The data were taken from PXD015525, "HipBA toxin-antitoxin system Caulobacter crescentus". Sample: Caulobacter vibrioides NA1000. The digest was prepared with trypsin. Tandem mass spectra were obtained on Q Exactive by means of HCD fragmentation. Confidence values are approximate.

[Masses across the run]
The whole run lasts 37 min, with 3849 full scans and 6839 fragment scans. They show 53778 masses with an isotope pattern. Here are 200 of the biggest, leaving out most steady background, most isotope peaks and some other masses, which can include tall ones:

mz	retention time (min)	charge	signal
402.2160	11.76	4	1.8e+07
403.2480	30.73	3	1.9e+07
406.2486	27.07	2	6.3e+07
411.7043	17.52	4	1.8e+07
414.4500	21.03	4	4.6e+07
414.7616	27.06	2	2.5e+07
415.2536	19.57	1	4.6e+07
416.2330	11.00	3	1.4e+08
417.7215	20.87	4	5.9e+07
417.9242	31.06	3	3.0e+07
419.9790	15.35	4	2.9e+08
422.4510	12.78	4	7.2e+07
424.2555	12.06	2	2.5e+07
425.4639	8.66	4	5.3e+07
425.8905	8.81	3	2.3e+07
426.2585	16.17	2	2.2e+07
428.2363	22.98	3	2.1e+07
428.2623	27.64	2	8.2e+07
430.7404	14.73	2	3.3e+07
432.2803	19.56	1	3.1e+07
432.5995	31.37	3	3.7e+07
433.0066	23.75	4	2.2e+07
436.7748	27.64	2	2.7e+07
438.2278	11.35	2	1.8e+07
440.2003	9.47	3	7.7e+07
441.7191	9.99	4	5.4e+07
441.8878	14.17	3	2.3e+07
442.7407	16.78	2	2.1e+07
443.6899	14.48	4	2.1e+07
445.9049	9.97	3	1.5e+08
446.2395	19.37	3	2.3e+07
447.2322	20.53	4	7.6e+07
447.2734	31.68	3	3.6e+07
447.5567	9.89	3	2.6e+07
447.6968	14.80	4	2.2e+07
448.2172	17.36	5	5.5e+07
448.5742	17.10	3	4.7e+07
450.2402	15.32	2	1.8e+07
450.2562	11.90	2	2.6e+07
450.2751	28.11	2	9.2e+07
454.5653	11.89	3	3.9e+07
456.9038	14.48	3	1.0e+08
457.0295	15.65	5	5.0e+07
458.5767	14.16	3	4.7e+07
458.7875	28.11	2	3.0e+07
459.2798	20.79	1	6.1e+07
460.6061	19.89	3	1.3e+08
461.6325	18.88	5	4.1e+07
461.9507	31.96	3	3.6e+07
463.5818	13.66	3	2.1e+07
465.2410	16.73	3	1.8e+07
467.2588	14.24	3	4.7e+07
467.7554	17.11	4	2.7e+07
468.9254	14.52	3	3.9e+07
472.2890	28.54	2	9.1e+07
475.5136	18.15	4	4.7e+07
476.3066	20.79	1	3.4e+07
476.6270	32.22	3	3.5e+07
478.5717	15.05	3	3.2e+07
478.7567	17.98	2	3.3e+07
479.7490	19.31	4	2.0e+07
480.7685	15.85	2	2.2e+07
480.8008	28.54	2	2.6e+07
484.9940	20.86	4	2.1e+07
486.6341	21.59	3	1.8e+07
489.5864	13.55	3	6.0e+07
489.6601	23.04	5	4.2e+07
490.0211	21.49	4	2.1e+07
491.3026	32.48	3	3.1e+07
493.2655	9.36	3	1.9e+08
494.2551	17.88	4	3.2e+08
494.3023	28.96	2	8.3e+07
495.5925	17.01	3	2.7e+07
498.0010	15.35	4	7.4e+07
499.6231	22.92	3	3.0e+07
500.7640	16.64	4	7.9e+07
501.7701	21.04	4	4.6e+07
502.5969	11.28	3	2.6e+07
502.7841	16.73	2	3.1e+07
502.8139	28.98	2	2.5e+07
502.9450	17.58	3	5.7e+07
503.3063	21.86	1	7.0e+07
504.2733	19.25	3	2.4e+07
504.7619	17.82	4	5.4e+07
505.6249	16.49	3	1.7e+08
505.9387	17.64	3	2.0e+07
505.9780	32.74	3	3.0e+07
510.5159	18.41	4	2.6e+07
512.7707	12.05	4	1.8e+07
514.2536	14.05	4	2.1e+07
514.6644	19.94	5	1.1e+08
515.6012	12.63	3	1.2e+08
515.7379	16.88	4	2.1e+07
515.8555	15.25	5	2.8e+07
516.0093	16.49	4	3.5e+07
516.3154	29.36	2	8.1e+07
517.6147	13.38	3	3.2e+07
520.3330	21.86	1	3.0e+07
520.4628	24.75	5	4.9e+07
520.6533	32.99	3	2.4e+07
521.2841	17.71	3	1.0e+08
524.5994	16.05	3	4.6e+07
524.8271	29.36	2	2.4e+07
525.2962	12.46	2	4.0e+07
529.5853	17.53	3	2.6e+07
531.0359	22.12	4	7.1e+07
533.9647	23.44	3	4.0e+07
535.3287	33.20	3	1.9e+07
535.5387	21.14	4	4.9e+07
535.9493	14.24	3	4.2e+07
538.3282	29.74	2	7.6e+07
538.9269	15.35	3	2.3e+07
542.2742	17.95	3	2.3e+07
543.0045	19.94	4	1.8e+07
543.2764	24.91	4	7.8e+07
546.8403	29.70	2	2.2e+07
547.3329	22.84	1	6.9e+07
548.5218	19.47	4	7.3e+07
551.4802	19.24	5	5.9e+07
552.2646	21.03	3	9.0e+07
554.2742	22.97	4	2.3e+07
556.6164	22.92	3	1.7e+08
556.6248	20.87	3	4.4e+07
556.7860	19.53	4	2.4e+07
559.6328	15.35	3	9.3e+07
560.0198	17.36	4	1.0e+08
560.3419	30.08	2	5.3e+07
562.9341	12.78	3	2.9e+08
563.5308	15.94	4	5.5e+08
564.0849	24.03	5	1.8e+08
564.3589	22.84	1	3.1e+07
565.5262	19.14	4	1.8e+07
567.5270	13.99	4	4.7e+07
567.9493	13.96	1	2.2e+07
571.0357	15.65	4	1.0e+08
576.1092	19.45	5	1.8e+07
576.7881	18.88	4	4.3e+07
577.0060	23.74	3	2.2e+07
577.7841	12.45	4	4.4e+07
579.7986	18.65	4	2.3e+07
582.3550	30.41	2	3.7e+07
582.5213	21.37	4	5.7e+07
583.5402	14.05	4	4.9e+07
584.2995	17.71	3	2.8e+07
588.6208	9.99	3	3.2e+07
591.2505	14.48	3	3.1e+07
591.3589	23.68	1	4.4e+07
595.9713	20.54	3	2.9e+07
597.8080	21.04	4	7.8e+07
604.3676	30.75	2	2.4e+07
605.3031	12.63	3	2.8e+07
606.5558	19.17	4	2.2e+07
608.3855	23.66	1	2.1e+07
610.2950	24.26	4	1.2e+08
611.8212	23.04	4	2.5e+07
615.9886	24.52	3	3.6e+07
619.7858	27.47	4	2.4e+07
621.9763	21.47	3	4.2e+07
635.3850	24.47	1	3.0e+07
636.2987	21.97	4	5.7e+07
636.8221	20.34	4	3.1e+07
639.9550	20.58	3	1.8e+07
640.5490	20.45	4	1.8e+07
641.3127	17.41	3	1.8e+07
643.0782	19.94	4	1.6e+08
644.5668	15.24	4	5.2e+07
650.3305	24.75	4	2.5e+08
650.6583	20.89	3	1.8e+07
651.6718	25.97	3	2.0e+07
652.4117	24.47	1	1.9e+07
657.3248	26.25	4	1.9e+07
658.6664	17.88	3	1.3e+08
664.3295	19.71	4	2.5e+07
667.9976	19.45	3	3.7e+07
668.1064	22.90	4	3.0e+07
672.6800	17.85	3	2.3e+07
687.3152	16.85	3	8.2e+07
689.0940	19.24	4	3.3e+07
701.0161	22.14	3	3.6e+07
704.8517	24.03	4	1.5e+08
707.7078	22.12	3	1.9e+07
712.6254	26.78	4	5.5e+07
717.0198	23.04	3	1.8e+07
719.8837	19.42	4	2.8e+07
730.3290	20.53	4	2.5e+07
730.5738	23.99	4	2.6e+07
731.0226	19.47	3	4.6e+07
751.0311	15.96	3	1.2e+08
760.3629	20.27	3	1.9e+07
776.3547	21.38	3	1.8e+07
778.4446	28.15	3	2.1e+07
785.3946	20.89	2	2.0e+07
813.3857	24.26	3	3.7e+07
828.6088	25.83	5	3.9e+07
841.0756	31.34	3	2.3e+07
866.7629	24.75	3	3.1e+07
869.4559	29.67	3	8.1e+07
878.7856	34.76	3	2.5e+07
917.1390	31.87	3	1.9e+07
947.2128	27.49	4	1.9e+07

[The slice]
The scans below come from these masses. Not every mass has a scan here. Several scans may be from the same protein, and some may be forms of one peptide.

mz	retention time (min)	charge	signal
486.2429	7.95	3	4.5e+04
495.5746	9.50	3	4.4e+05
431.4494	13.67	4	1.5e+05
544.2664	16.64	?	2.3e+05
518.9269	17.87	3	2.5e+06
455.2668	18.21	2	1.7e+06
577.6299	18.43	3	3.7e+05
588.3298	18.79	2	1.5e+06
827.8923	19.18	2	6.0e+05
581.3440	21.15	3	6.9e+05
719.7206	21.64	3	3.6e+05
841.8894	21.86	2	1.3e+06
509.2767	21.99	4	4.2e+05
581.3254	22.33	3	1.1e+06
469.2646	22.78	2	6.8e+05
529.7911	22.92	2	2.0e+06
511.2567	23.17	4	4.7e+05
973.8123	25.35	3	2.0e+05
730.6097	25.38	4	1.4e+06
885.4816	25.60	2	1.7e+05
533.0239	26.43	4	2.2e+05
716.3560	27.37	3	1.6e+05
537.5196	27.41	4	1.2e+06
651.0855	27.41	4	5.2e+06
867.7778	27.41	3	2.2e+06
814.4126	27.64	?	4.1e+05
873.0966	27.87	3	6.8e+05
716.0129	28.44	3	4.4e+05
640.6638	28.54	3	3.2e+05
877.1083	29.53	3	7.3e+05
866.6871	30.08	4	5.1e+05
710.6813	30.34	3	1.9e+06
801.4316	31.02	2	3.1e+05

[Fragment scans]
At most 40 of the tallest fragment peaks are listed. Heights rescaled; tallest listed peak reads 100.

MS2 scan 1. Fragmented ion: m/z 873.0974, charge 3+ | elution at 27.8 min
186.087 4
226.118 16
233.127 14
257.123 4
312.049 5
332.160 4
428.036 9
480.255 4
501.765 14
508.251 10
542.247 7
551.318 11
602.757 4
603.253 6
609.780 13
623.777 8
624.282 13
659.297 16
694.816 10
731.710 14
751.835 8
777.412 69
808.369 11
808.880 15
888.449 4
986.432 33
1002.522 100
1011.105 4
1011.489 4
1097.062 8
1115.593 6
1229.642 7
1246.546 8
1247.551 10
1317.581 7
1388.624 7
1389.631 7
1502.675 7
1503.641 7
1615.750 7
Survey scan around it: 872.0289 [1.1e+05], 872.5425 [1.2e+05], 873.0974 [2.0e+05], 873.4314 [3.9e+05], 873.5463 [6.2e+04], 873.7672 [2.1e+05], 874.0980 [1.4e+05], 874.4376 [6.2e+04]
Suggested sequence: not identified

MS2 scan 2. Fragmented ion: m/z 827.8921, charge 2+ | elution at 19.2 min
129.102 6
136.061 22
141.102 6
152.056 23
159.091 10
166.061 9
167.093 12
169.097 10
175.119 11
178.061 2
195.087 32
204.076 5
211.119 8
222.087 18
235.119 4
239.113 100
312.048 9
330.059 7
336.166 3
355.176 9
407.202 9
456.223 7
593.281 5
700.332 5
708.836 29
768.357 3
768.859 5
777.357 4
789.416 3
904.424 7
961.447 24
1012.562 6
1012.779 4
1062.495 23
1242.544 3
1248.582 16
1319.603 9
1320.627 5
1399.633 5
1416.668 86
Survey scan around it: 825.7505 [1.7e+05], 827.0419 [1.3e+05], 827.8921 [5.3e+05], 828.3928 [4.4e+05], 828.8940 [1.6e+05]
Suggested sequence: THPAWTGGNAQLMDR
Confidence in the match: almost certain
Protein: Large ribosomal subunit protein bL31 (rpmE, B8H4M5)
Peak identities:
- 141.10: internal-PA-CO
- 159.09: immonium W
- 169.10: internal-PA
- 175.12: y1
- 211.12: a2
- 235.12: internal-HP
- 239.11: b2
- 336.17: b3
- 355.18: internal-PAW
- 407.20: b4
- 456.22: internal-PAWT
- 593.28: b5
- 700.33: y13-NH3++
- 708.84: y13++
- 768.36: y14-H2O++
- 768.86: y14-NH3++
- 777.36: y14++
- 904.42: y8
- 961.45: y9
- 1062.50: y10
- 1248.58: y11
- 1319.60: y12
- 1399.63: y13-NH3
- 1416.67: y13

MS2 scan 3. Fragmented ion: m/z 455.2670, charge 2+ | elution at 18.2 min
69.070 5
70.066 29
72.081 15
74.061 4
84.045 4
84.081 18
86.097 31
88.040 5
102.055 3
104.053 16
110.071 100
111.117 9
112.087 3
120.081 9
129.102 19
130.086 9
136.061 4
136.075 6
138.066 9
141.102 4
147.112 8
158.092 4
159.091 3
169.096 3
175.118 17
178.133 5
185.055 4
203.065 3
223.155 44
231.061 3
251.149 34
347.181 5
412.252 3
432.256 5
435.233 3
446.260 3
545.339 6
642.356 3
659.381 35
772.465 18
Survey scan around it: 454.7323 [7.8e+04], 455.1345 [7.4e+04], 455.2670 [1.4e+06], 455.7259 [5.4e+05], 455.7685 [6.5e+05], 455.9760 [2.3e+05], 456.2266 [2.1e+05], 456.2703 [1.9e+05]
Suggested sequence: HLNLSGLR
Confidence in the match: almost certain
Protein: Phosphoglucosamine mutase (glmM, B8GXK7)
Peak identities:
- 86.10: immonium L/I
- 110.07: immonium H
- 112.09: immonium R-NH3
- 158.09: y1-NH3
- 175.12: y1
- 223.16: a2
- 251.15: b2
- 347.18: b3-H2O
- 432.26: y4
- 446.26: precursor-H2O++
- 545.34: y5
- 642.36: y6-NH3
- 659.38: y6
- 772.47: y7

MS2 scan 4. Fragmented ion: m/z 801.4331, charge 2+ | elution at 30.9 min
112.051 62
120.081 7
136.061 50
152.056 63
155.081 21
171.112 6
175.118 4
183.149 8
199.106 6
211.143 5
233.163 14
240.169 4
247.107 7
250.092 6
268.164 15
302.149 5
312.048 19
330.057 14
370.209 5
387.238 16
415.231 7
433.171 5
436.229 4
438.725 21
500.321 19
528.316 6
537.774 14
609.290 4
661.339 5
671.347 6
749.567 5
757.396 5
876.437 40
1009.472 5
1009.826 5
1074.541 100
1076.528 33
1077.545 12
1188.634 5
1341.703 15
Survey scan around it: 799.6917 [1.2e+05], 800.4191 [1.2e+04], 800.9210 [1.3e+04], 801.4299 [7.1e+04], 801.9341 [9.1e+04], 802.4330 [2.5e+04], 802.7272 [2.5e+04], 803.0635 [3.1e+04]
Suggested sequence: LFGPLPTPAVAMMTR
Confidence in the match: highly likely
Protein: Phosphoglucosamine mutase (glmM, B8GXK7)
Peak identities:
- 120.08: immonium F
- 175.12: y1
- 233.16: a2
- 268.16: internal-GPL
- 302.15: internal-FGP
- 387.24: a4
- 415.23: b4
- 438.73: y8++
- 500.32: a5
- 528.32: b5
- 537.77: y10++
- 609.29: y5
- 671.35: y13++
- 876.44: y8
- 1074.54: y10
- 1341.70: y13

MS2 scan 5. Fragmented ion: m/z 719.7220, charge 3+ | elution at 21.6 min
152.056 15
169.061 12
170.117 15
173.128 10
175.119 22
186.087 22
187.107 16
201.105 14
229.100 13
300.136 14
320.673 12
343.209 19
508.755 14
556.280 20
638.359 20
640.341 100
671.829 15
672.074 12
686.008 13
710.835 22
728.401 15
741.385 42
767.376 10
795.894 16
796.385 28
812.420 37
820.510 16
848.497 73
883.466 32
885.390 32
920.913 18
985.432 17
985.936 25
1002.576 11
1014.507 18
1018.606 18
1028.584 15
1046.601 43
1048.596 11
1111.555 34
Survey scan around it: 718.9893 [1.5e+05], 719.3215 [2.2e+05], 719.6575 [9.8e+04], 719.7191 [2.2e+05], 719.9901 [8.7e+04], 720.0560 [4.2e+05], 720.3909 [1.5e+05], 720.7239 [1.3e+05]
Suggested sequence: APARIEPLPTPMAATPAEPAR
Confidence in the match: almost certain
Protein: Bactofilin A BacA (bacA, A0A0H3C8L7)
Peak identities:
- 175.12: y1
- 201.11: internal-PM-CO
- 229.10: internal-PM
- 300.14: internal-PMA
- 320.67: y6++
- 343.21: y3
- 556.28: y11++
- 638.36: b6
- 640.34: y6
- 741.39: y7
- 812.42: y8
- 848.50: b8
- 883.47: y9
- 1014.51: y10
- 1018.61: a10
- 1028.58: b10-H2O
- 1046.60: b10
- 1111.56: y11

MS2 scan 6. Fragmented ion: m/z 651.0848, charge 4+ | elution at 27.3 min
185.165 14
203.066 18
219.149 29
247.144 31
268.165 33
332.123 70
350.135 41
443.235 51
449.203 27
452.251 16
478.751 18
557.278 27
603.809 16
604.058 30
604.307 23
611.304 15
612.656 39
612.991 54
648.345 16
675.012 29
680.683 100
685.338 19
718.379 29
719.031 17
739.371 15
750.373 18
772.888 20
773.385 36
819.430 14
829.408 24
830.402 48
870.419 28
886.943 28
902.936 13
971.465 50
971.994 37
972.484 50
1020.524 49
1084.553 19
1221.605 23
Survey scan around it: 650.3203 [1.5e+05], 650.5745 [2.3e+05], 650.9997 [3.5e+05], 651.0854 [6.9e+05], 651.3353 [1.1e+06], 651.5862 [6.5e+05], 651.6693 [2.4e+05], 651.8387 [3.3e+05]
Suggested sequence: DSFVLPGLIDSHVHLTGQQNPNGR
Confidence in the match: almost certain
Protein: Imidazolonepropionase-related amidohydrolase (CCNA_00302, A0A0H3C5L3)
Peak identities:
- 203.07: b2
- 219.15: internal-FV-CO
- 247.14: internal-FV
- 268.17: internal-LPG
- 332.12: b3-H2O
- 350.14: b3
- 443.24: y4
- 449.20: b4
- 557.28: y5
- 611.30: y11++
- 680.68: y19+++
- 685.34: y6
- 718.38: y20+++
- 772.89: y14++
- 773.39: y14++ isotope
- 830.40: y15++
- 870.42: y8
- 886.94: y16++
- 971.47: y9
- 971.99: y18++
- 1020.52: y19++
- 1084.55: y10
- 1221.61: y11

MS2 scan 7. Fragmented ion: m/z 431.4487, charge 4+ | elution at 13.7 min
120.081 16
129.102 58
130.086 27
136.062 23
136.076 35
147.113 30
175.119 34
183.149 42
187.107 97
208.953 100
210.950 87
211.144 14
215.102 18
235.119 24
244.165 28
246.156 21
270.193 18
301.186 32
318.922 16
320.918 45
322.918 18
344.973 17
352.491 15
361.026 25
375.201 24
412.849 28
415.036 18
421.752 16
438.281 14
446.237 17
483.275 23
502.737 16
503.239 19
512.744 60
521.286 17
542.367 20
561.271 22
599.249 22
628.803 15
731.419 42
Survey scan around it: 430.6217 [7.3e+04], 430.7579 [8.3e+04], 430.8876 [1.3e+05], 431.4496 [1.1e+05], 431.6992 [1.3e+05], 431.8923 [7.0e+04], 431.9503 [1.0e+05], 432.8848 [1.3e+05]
Suggested sequence: no peptide assigned

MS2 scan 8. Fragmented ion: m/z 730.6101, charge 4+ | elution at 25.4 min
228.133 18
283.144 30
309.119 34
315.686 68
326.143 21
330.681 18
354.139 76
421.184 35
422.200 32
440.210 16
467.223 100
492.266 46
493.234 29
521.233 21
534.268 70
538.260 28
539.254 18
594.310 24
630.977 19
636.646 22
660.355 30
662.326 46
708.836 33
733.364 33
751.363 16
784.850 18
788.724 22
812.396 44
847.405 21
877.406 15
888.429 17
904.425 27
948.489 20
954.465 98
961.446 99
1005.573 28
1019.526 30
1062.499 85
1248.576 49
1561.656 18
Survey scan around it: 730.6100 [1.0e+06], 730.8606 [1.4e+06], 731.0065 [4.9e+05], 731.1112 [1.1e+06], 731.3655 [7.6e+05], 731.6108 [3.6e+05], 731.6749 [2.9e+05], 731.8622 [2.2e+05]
Against scan 2, the neutral mass is about 1264.64 Da heavier. The peaks in common include that scan's y8, y9, y10, y11 and y13++.
Suggested sequence: EGANLALDIDPRTHPAWTGGNAQLMDR
Confidence in the match: almost certain
Protein: Large ribosomal subunit protein bL31 (rpmE, B8H4M5)
Peak identities:
- 228.13: internal-NL
- 354.14: b4-H2O
- 421.18: y3
- 467.22: b5-H2O
- 492.27: internal-PRTH
- 534.27: y4
- 538.26: b6-H2O
- 636.65: y17+++
- 660.36: internal-PRTHPA
- 662.33: y5
- 708.84: y13++
- 733.36: y6
- 788.72: y21+++
- 812.40: y22+++
- 847.41: y7
- 904.43: y8
- 954.47: y17++
- 961.45: y9
- 1062.50: y10
- 1248.58: y11

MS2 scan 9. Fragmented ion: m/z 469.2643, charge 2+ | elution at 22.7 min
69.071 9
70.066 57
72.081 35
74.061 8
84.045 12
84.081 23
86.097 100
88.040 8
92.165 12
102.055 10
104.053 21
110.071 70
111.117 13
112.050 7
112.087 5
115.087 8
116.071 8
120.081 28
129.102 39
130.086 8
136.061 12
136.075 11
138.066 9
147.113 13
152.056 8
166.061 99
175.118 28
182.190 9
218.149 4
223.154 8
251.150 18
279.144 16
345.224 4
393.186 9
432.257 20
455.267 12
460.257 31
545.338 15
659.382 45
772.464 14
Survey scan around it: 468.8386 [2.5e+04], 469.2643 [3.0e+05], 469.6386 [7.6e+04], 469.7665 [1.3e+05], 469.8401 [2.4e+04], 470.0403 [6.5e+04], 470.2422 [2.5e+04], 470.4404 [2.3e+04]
Relative to scan 3, this peptide measures about 27.99 Da heavier. Shared peaks include scan 3's y1, y4, y5, y6 and y7. Shifted by that mass: that scan's b2 to 279.14.
Suggested sequence: (+27.99)-HLNLSGLR
Confidence in the match: highly likely
Protein: Phosphoglucosamine mutase (glmM, B8GXK7)
Peak identities:
- 86.10: immonium L/I
- 110.07: immonium H
- 112.09: immonium R-NH3
- 138.07: a1
- 166.06: b1
- 175.12: y1
- 251.15: a2
- 279.14: b2
- 345.22: y3
- 393.19: b3
- 432.26: y4
- 460.26: precursor-H2O++
- 545.34: y5
- 659.38: y6
- 772.46: y7

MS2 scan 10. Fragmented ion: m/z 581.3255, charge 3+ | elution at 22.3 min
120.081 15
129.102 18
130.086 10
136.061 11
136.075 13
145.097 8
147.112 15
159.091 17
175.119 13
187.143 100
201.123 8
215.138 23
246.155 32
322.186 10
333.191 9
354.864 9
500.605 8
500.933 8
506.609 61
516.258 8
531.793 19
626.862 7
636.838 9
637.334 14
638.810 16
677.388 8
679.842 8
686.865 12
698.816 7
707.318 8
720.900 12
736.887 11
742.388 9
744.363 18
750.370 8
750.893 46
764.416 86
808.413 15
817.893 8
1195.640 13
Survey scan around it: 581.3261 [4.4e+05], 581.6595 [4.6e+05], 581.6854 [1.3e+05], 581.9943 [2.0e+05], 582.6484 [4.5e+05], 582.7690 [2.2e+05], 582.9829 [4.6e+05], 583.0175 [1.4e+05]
Suggested sequence: TLSSTTPRPLIAGNWK
Confidence in the match: highly likely
Protein: Triosephosphate isomerase (tpiA, Q9A733)
Peak identities:
- 129.10: y1-H2O
- 130.09: y1-NH3
- 147.11: y1
- 159.09: immonium W
- 187.14: a2
- 215.14: b2
- 333.19: y2
- 626.86: y11++
- 677.39: y12++
- 720.90: y13++
- 764.42: y14++

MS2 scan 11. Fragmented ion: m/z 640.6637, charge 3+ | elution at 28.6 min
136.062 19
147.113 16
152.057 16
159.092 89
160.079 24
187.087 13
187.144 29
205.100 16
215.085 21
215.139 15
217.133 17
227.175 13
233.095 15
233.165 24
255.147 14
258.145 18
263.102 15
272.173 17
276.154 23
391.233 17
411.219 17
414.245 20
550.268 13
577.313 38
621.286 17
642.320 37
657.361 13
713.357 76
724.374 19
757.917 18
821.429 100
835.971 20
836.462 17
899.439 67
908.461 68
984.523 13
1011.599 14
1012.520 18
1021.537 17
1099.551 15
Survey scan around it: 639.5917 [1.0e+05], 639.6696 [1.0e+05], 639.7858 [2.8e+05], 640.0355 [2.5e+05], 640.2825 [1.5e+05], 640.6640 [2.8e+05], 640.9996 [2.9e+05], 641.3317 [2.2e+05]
Suggested sequence: RIAADDAWLSPFYAAPR
Confidence in the match: almost certain
Protein: FAD-linked oxidoreductase (CCNA_01277, A0A0H3C651)
Peak identities:
- 159.09: immonium W
- 255.15: y2-NH3
- 272.17: y2
- 411.22: y7++
- 414.25: y4
- 550.27: internal-PFYAA
- 577.31: y5
- 642.32: b6
- 713.36: b7
- 724.37: y6
- 821.43: y7
- 899.44: b8
- 908.46: y8
- 984.52: a9
- 1012.52: b9
- 1021.54: y9
- 1099.55: b10

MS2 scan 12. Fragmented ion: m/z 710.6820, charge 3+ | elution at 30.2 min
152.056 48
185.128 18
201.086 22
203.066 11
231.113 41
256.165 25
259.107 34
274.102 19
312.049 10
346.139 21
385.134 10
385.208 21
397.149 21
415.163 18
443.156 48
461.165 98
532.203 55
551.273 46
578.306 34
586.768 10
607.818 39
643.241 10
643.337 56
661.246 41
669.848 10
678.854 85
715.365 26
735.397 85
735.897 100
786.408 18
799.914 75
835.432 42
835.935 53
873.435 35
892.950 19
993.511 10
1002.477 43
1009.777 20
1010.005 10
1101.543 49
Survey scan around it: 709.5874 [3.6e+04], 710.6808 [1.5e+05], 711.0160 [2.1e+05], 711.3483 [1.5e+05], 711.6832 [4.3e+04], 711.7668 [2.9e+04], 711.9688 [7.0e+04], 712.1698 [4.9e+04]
Suggested sequence: (-17.03)-QFSDAELAAIVESAHSMGRK
Confidence in the match: almost certain
Protein: Imidazolonepropionase-related amidohydrolase (CCNA_00302, A0A0H3C5L3)
Peak identities:
- 185.13: internal-LA
- 201.09: internal-AE
- 203.07: internal-SD
- 231.11: a2
- 256.17: internal-LAA
- 259.11: b2
- 274.10: internal-SDA
- 346.14: b3
- 385.21: internal-AELA
- 443.16: b4-H2O
- 461.17: b4
- 532.20: b5
- 551.27: y10++
- 578.31: y5
- 607.82: y11++
- 643.24: b6-H2O
- 643.34: y12++
- 661.25: b6
- 669.85: y13-H2O++
- 678.85: y13++
- 715.37: y6
- 735.40: y14++
- 735.90: y14++ isotope
- 786.41: y7
- 799.91: y15++
- 835.43: y16++
- 835.94: y16++ isotope
- 873.44: y8
- 892.95: y17++
- 1002.48: y9
- 1010.01: y19++
- 1101.54: y10

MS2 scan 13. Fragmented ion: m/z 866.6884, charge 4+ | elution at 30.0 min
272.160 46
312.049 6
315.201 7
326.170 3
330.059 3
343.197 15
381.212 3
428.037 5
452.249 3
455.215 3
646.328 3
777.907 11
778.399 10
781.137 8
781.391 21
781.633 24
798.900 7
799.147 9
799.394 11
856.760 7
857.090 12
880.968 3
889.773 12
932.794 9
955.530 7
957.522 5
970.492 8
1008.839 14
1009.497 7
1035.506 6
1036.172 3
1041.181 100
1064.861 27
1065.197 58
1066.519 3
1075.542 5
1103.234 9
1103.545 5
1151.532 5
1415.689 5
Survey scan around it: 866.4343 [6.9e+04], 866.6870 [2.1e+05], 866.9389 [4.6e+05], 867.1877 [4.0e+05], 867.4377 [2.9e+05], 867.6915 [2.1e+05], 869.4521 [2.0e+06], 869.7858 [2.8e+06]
Suggested sequence: TGIAPDLEVAQTRDQAQDIANRVWFSEASFK
Confidence in the match: highly likely
Protein: Carboxy-terminal processing protease (CCNA_03548, A0A0H3CF90)
Peak identities:
- 272.16: b3
- 315.20: a4
- 326.17: internal-PDL
- 343.20: b4
- 381.21: y3
- 452.25: y4
- 455.22: internal-PDLE
- 777.91: y13++
- 798.90: y28++++
- 799.15: y28++++ isotope
- 799.39: y28++++ 2nd isotope
- 856.76: y22+++
- 857.09: y22+++ isotope
- 889.77: y23+++
- 932.79: b25+++
- 970.49: y25+++
- 1008.84: y26+++
- 1041.18: y27+++
- 1064.86: y28+++
- 1065.20: y28+++ isotope

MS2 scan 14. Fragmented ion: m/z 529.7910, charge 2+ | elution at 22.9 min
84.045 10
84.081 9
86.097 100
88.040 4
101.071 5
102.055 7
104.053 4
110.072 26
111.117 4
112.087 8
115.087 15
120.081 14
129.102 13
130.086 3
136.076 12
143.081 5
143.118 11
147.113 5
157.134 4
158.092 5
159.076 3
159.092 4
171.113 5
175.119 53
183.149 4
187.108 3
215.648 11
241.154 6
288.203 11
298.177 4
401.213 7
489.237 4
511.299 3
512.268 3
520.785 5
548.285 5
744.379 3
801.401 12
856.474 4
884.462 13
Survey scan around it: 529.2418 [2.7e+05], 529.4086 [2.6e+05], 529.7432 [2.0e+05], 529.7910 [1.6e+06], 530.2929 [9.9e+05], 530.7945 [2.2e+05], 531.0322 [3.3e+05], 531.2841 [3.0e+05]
Suggested sequence: (+27.99)-VLGGRFPER
Confidence in the match: highly likely
Protein: Large ribosomal subunit protein uL13 (rplM, A0A0H3C7X8)
Peak identities:
- 84.05: immonium E-H2O
- 86.10: immonium L/I
- 102.06: immonium E
- 112.09: immonium R-NH3
- 120.08: immonium F
- 143.12: internal-LG-CO
- 158.09: y1-NH3
- 171.11: internal-LG
- 175.12: y1
- 241.15: b2
- 298.18: b3
- 401.21: y3
- 511.30: b5
- 520.79: precursor-H2O++
- 548.29: y4
- 744.38: y6-NH3
- 801.40: y7-NH3
- 884.46: b8

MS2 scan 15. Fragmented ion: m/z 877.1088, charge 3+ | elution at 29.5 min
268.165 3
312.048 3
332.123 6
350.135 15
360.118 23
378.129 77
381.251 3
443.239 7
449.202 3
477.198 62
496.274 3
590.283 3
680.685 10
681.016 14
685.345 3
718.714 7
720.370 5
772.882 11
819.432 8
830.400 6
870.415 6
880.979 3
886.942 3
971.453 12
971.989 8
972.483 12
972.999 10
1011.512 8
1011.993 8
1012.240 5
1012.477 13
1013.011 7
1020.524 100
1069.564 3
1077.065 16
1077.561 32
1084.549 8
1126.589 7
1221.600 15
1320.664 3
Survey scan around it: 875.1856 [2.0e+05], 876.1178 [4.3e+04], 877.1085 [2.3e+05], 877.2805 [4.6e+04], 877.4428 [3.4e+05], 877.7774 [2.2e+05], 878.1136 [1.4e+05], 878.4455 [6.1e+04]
Compared with scan 6, the neutral mass is about 27.99 Da heavier. The peaks in common include that scan's y9, y10, y11, y14++, y15++, y16++, y18++ and y19++. Moved by the same mass: scan 6's b3 to 378.13, b4 to 477.20.
Suggested sequence: (+27.99)-DSFVLPGLIDSHVHLTGQQNPNGR
Confidence in the match: highly likely
Protein: Imidazolonepropionase-related amidohydrolase (CCNA_00302, A0A0H3C5L3)
Peak identities:
- 268.17: internal-LPG
- 350.14: a3
- 360.12: b3-H2O
- 378.13: b3
- 381.25: internal-LPGL
- 443.24: y4
- 449.20: a4
- 477.20: b4
- 496.27: internal-PGLID
- 590.28: b5
- 685.35: y6
- 720.37: y13-H2O++
- 772.88: y14++
- 830.40: y15++
- 870.42: y8
- 886.94: y16++
- 971.45: y9
- 971.99: y18++
- 972.48: y18++ isotope
- 973.00: b18++
- 1011.51: y19-H2O++
- 1011.99: y19-NH3++
- 1020.52: y19++
- 1077.07: y20++
- 1077.56: y20++ isotope
- 1084.55: y10
- 1126.59: y21++
- 1221.60: y11
- 1320.66: y12

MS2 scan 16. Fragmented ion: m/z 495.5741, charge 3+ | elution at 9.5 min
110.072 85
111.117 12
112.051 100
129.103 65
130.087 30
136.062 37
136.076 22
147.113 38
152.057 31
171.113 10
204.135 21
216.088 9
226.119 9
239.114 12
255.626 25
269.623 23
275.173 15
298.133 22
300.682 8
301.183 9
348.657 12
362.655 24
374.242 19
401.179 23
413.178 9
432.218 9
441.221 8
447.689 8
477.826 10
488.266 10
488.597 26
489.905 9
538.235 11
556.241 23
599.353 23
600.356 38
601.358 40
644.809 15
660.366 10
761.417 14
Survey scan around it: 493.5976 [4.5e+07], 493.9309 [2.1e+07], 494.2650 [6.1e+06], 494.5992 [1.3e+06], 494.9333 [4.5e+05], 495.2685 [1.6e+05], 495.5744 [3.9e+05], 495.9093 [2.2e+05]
Suggested sequence: (+27.99)-RTDHGETSAQVAGK
Confidence in the match: more likely than not
Runners-up: RT(+27.99)DHGETSAQVAGK, less likely
The site of the modification is ambiguous.
Protein: Triosephosphate isomerase (tpiA, Q9A733), if the peptide is right
Peak identities for the leading candidate:
- 110.07: immonium H
- 129.10: y1-H2O
- 130.09: y1-NH3
- 147.11: y1
- 171.11: internal-VA
- 204.14: y2
- 269.62: b4++
- 275.17: y3
- 298.13: b5++
- 362.66: b6++
- 374.24: y4
- 401.18: b3
- 413.18: b7++
- 447.69: b8-H2O++
- 489.91: precursor-NH3+++
- 538.24: b4
- 556.24: b10++
- 660.37: y7
- 761.42: y8

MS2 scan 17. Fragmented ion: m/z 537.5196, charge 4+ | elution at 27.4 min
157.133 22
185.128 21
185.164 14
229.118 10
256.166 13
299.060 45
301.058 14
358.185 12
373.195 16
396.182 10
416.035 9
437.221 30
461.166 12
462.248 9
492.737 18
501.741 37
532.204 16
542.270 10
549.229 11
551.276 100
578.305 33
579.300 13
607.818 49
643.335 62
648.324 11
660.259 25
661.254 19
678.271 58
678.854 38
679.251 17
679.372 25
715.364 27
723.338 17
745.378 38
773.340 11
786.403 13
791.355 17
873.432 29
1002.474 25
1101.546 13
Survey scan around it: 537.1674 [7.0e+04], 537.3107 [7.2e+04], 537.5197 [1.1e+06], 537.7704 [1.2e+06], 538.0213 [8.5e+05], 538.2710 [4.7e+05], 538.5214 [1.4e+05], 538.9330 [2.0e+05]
Relative to scan 12, this peptide measures about 17.03 Da heavier. Shared peaks include that scan's y7, y8, y9, y10, y10++, y11++, y12++ and y13++. Moved by the same mass: scan 12's b5 to 549.23, b6 to 678.27.
Suggested sequence: QFSDAELAAIVESAHSMGRK
Confidence in the match: almost certain
Protein: Imidazolonepropionase-related amidohydrolase (CCNA_00302, A0A0H3C5L3)
Peak identities:
- 157.13: internal-LA-CO
- 185.13: internal-LA
- 229.12: internal-VE
- 256.17: internal-LAA
- 358.19: y6++
- 437.22: y8++
- 461.17: b4-NH3
- 492.74: y9-H2O++
- 501.74: y9++
- 532.20: b5-NH3
- 542.27: y10-H2O++
- 549.23: b5
- 551.28: y10++
- 578.31: y5
- 607.82: y11++
- 643.34: y12++
- 660.26: b6-H2O
- 678.27: b6
- 678.85: y13++
- 715.36: y6
- 773.34: b7-H2O
- 786.40: y7
- 791.36: b7
- 873.43: y8
- 1002.47: y9
- 1101.55: y10

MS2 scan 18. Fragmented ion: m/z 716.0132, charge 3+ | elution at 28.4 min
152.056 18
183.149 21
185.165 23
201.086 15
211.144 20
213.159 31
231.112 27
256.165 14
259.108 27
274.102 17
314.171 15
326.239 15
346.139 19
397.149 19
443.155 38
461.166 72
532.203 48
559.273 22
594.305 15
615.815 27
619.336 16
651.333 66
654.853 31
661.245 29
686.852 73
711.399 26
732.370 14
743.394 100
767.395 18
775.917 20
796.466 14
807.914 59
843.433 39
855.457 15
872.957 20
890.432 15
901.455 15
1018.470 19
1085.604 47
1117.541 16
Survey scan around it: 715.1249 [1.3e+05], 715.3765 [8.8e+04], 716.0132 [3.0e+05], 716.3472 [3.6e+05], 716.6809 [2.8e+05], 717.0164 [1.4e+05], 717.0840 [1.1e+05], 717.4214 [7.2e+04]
Compared with scan 12, the neutral mass is about 15.99 Da heavier. Recurring here: that scan's b2, b3, b4, b5 and b6. Moved by the same mass, divided by the ion's charge: that scan's y5 to 594.31, y9 to 1018.47, y10 to 1117.54, y10++ to 559.27, y11++ to 615.82.
Suggested sequence: (-17.03)-QFSDAELAAIVESAHSM(+15.99)GRK
Confidence in the match: almost certain
Protein: Imidazolonepropionase-related amidohydrolase (CCNA_00302, A0A0H3C5L3)
Peak identities:
- 185.17: internal-IV-CO
- 201.09: internal-AE
- 213.16: internal-IV
- 231.11: a2
- 256.17: internal-LAA
- 259.11: b2
- 274.10: internal-SDA
- 314.17: internal-AEL
- 346.14: b3
- 443.16: b4-H2O
- 461.17: b4
- 532.20: b5
- 559.27: y10++
- 594.31: y5
- 615.82: y11++
- 619.34: y12-CH4SO++
- 651.33: y12++
- 654.85: y13-CH4SO++
- 661.25: b6
- 686.85: y13++
- 711.40: y14-CH4SO++
- 743.39: y14++
- 775.92: y15-CH4SO++
- 807.91: y15++
- 843.43: y16++
- 1018.47: y9
- 1117.54: y10

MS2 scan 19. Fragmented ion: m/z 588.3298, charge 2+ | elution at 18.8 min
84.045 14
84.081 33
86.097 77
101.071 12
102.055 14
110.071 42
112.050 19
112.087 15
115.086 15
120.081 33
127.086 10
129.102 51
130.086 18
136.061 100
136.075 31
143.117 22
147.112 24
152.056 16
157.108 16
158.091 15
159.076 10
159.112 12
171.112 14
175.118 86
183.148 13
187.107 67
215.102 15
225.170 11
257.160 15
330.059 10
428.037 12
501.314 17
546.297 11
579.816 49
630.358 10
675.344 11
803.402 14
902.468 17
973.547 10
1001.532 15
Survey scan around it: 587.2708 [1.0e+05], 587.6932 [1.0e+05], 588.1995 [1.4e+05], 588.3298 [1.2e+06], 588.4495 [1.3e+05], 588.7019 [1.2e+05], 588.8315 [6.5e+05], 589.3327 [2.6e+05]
Suggested sequence: RLFEEGAVVR
Confidence in the match: almost certain
Protein: Periplasmic multidrug efflux lipoprotein (CCNA_00851, A0A0H3C5Q7)
Peak identities:
- 84.05: immonium E-H2O
- 86.10: immonium L/I
- 102.06: immonium E
- 112.09: immonium R-NH3
- 120.08: immonium F
- 157.11: y1-H2O
- 158.09: y1-NH3
- 175.12: y1
- 257.16: y2-NH3
- 501.31: y5
- 546.30: b4
- 579.82: precursor-NH3++
- 630.36: y6
- 675.34: b5
- 803.40: b7
- 902.47: b8
- 973.55: a9
- 1001.53: b9

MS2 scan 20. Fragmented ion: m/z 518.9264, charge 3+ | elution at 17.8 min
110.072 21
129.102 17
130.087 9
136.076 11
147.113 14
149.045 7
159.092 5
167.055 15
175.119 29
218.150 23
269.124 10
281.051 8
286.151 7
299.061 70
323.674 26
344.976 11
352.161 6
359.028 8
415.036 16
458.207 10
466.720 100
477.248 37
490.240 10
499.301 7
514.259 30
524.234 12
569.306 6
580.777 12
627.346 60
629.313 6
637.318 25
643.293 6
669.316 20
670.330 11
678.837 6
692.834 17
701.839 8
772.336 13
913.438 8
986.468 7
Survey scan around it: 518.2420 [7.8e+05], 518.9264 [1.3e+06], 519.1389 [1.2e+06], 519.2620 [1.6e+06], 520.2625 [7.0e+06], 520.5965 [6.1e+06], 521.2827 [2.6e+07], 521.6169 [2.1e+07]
Suggested sequence: DRWQGELTHVDAK
Confidence in the match: almost certain
Protein: Malate synthase (CCNA_01843, A0A0H3C7J5)
Peak identities:
- 110.07: immonium H
- 129.10: y1-H2O
- 130.09: y1-NH3
- 147.11: y1
- 159.09: immonium W
- 218.15: y2
- 569.31: y5
- 643.29: b5
- 669.32: b11++
- 772.34: b6
- 986.47: b8

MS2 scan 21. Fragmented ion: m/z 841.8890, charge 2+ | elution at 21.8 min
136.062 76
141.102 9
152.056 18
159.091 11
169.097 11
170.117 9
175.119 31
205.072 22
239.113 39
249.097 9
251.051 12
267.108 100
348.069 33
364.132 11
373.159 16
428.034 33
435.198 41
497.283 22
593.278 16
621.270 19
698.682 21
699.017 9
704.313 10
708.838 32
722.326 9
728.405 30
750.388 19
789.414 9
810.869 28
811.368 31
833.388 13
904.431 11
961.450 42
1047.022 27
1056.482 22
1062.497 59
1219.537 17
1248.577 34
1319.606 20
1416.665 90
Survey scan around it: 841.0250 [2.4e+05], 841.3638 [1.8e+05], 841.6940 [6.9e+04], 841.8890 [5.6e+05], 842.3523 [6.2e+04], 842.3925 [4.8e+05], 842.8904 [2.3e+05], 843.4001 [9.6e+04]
Against scan 2, the neutral mass is about 27.99 Da heavier. Recurring here: that scan's y1, y8, y9, y10, y11, y12, y13 and y13++. Moved by the same mass: that scan's b2 to 267.11, b4 to 435.20, b5 to 621.27.
Suggested sequence: (+27.99)-THPAWTGGNAQLMDR
Confidence in the match: more likely than not
Protein: Large ribosomal subunit protein bL31 (rpmE, B8H4M5), if the peptide is right
Peak identities:
- 141.10: internal-PA-CO
- 159.09: immonium W
- 169.10: internal-PA
- 175.12: y1
- 239.11: a2
- 249.10: b2-H2O
- 267.11: b2
- 435.20: b4
- 593.28: a5
- 621.27: b5
- 704.31: b6-H2O
- 708.84: y13++
- 722.33: b6
- 904.43: y8
- 961.45: y9
- 1062.50: y10
- 1248.58: y11
- 1319.61: y12
- 1416.67: y13

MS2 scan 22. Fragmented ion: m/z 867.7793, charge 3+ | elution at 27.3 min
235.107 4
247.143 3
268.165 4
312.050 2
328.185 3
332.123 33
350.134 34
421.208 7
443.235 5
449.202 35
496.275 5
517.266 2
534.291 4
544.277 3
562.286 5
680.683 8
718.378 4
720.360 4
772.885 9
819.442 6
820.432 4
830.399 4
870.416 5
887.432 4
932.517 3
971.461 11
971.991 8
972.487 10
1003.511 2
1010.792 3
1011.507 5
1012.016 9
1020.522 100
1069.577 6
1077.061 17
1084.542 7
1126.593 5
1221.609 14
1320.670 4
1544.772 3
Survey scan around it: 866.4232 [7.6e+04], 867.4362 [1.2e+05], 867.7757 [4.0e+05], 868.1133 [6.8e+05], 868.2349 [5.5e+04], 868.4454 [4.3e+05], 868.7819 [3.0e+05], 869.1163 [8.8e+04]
Same neutral mass as scan 6, in a different charge state and at about the same time. The peaks in common include that scan's y8, y9, y10, y11, y14++, y15++, y18++ and y19++.
Suggested sequence: DSFVLPGLIDSHVHLTGQQNPNGR
Confidence in the match: almost certain
Protein: Imidazolonepropionase-related amidohydrolase (CCNA_00302, A0A0H3C5L3)
Peak identities:
- 235.11: internal-SF
- 247.14: internal-FV
- 268.17: internal-LPG
- 332.12: b3-H2O
- 350.13: b3
- 421.21: a4
- 443.24: y4
- 449.20: b4
- 496.28: internal-PGLID
- 534.29: a5
- 544.28: b5-H2O
- 562.29: b5
- 720.36: y13-H2O++
- 772.89: y14++
- 830.40: y15++
- 870.42: y8
- 971.46: y9
- 971.99: y18++
- 972.49: y18++ isotope
- 1011.51: y19-H2O++
- 1012.02: y19-NH3++
- 1020.52: y19++
- 1077.06: y20++
- 1084.54: y10
- 1126.59: y21++
- 1221.61: y11
- 1320.67: y12
- 1544.77: y14

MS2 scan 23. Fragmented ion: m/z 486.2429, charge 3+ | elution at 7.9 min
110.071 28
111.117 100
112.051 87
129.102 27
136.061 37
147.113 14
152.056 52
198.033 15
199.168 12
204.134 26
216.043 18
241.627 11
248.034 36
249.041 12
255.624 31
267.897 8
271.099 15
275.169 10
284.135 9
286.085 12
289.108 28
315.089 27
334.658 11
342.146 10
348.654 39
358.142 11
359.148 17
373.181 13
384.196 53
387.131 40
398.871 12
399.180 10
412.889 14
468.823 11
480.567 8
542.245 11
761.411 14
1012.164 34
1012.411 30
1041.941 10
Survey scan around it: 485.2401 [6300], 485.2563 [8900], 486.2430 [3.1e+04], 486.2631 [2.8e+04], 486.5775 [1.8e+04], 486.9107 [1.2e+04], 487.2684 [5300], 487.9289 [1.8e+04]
Suggested sequence: RTDHGETSAQVAGK
Confidence in the match: almost certain
Protein: Triosephosphate isomerase (tpiA, Q9A733)
Peak identities:
- 110.07: immonium H
- 129.10: y1-H2O
- 147.11: y1
- 204.13: y2
- 255.62: b4++
- 275.17: y3
- 284.14: b5++
- 348.65: b6++
- 373.18: b3
- 399.18: b7++
- 480.57: precursor-NH3+++
- 542.25: b10++
- 761.41: y8

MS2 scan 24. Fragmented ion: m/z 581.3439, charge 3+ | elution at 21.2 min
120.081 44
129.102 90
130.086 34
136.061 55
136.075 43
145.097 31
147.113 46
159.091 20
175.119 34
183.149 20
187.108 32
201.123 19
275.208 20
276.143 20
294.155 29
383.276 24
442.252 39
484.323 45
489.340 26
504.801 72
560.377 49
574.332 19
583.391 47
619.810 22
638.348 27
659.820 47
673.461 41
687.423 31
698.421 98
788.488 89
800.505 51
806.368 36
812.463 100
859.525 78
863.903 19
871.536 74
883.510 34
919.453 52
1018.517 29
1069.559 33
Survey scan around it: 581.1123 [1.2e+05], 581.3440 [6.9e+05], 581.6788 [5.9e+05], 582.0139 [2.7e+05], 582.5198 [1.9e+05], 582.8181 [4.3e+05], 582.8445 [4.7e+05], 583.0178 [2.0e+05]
Suggested sequence: RILTVDNAADLATLKK
Confidence in the match: almost certain
Protein: Peptide deformylase (def, B8GYE3)
Peak identities:
- 129.10: y1-H2O
- 130.09: y1-NH3
- 147.11: y1
- 201.12: internal-TV
- 275.21: y2
- 383.28: b3
- 442.25: b8++
- 484.32: b4
- 489.34: y4
- 560.38: y5
- 583.39: b5
- 673.46: y6
- 698.42: b6
- 788.49: y7
- 812.46: b7
- 859.53: y8
- 1069.56: b10

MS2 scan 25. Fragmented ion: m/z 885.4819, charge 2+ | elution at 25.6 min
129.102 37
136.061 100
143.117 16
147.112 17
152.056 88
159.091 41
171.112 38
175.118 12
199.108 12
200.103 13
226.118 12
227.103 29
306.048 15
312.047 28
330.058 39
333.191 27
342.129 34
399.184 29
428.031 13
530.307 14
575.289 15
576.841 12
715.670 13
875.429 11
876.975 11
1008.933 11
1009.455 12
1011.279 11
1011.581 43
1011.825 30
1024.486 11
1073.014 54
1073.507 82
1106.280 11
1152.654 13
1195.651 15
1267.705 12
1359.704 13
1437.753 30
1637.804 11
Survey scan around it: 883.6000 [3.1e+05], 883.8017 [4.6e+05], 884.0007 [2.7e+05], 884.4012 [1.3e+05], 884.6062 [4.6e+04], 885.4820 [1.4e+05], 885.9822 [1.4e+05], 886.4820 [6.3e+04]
Suggested sequence: (+27.99)-TLSSTTPRPLIAGNWK
Confidence in the match: about even
Protein: Triosephosphate isomerase (tpiA, Q9A733), if the peptide is right
Peak identities:
- 129.10: y1-H2O
- 147.11: y1
- 159.09: immonium W
- 333.19: y2
- 399.18: b4-H2O
- 575.29: y5
- 876.98: precursor-NH3++
- 1195.65: b11
- 1437.75: b14

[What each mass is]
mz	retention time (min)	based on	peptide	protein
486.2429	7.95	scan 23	RTDHGETSAQVAGK	tpiA
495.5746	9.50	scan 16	(+27.99)-RTDHGETSAQVAGK (uncertain)	tpiA, if the peptide is right
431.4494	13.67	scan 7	unassigned	-
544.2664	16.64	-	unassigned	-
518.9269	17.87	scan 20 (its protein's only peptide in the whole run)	DRWQGELTHVDAK	Malate synthase (A0A0H3C7J5) (rests on one peptide)
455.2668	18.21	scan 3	HLNLSGLR	glmM
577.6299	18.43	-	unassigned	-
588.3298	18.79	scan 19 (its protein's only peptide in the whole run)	RLFEEGAVVR	Periplasmic multidrug efflux lipoprotein (A0A0H3C5Q7) (rests on one peptide)
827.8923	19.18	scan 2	THPAWTGGNAQLMDR	rpmE
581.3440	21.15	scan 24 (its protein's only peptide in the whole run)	RILTVDNAADLATLKK	def (rests on one peptide)
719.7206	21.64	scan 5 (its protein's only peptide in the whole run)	APARIEPLPTPMAATPAEPAR	bacA (rests on one peptide)
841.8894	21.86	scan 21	(+27.99)-THPAWTGGNAQLMDR (uncertain)	rpmE, if the peptide is right
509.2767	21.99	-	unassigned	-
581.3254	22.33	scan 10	TLSSTTPRPLIAGNWK	tpiA
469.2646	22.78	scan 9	(+27.99)-HLNLSGLR	glmM
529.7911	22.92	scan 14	(+27.99)-VLGGRFPER	rplM
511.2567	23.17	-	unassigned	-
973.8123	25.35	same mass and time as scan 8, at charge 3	EGANLALDIDPRTHPAWTGGNAQLMDR	rpmE
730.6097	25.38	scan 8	EGANLALDIDPRTHPAWTGGNAQLMDR	rpmE
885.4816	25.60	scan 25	(+27.99)-TLSSTTPRPLIAGNWK (only a guess)	tpiA, if the peptide is right
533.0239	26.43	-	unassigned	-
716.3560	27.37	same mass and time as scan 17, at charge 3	QFSDAELAAIVESAHSMGRK	Imidazolonepropionase-related amidohydrolase (A0A0H3C5L3)
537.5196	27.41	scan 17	QFSDAELAAIVESAHSMGRK	Imidazolonepropionase-related amidohydrolase (A0A0H3C5L3)
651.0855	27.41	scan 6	DSFVLPGLIDSHVHLTGQQNPNGR	Imidazolonepropionase-related amidohydrolase (A0A0H3C5L3)
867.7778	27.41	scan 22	DSFVLPGLIDSHVHLTGQQNPNGR	Imidazolonepropionase-related amidohydrolase (A0A0H3C5L3)
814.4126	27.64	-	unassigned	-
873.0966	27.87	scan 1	unassigned	-
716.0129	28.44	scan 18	(-17.03)-QFSDAELAAIVESAHSM(+15.99)GRK	Imidazolonepropionase-related amidohydrolase (A0A0H3C5L3)
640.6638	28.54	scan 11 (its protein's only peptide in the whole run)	RIAADDAWLSPFYAAPR	FAD-linked oxidoreductase (A0A0H3C651) (rests on one peptide)
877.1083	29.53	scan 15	(+27.99)-DSFVLPGLIDSHVHLTGQQNPNGR	Imidazolonepropionase-related amidohydrolase (A0A0H3C5L3)
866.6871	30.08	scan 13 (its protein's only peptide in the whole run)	TGIAPDLEVAQTRDQAQDIANRVWFSEASFK	Carboxy-terminal processing protease (A0A0H3CF90) (rests on one peptide)
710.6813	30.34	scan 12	(-17.03)-QFSDAELAAIVESAHSMGRK	Imidazolonepropionase-related amidohydrolase (A0A0H3C5L3)
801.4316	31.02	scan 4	LFGPLPTPAVAMMTR	glmM

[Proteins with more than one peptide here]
- Scans 2 and 8: 2 peptides of Large ribosomal subunit protein bL31 (rpmE, B8H4M5). These scans cover residues 31-57 of its 76 residues. Scan 21 may belong here too.
- Scans 3, 4 and 9: 2 peptides of Phosphoglucosamine mutase (glmM, B8GXK7). These scans cover residues 77-91 and 173-180 of its 448 residues.
- Scans 6, 12, 15, 17, 18 and 22: 2 peptides of Imidazolonepropionase-related amidohydrolase (CCNA_00302, A0A0H3C5L3). These scans cover residues 76-99 and 229-248 of its 429 residues.
- Scans 10 and 23: 2 peptides of Triosephosphate isomerase (tpiA, Q9A733). These scans cover residues 2-17 and 105-118 of its 253 residues. Scans 16 and 25 may belong here too.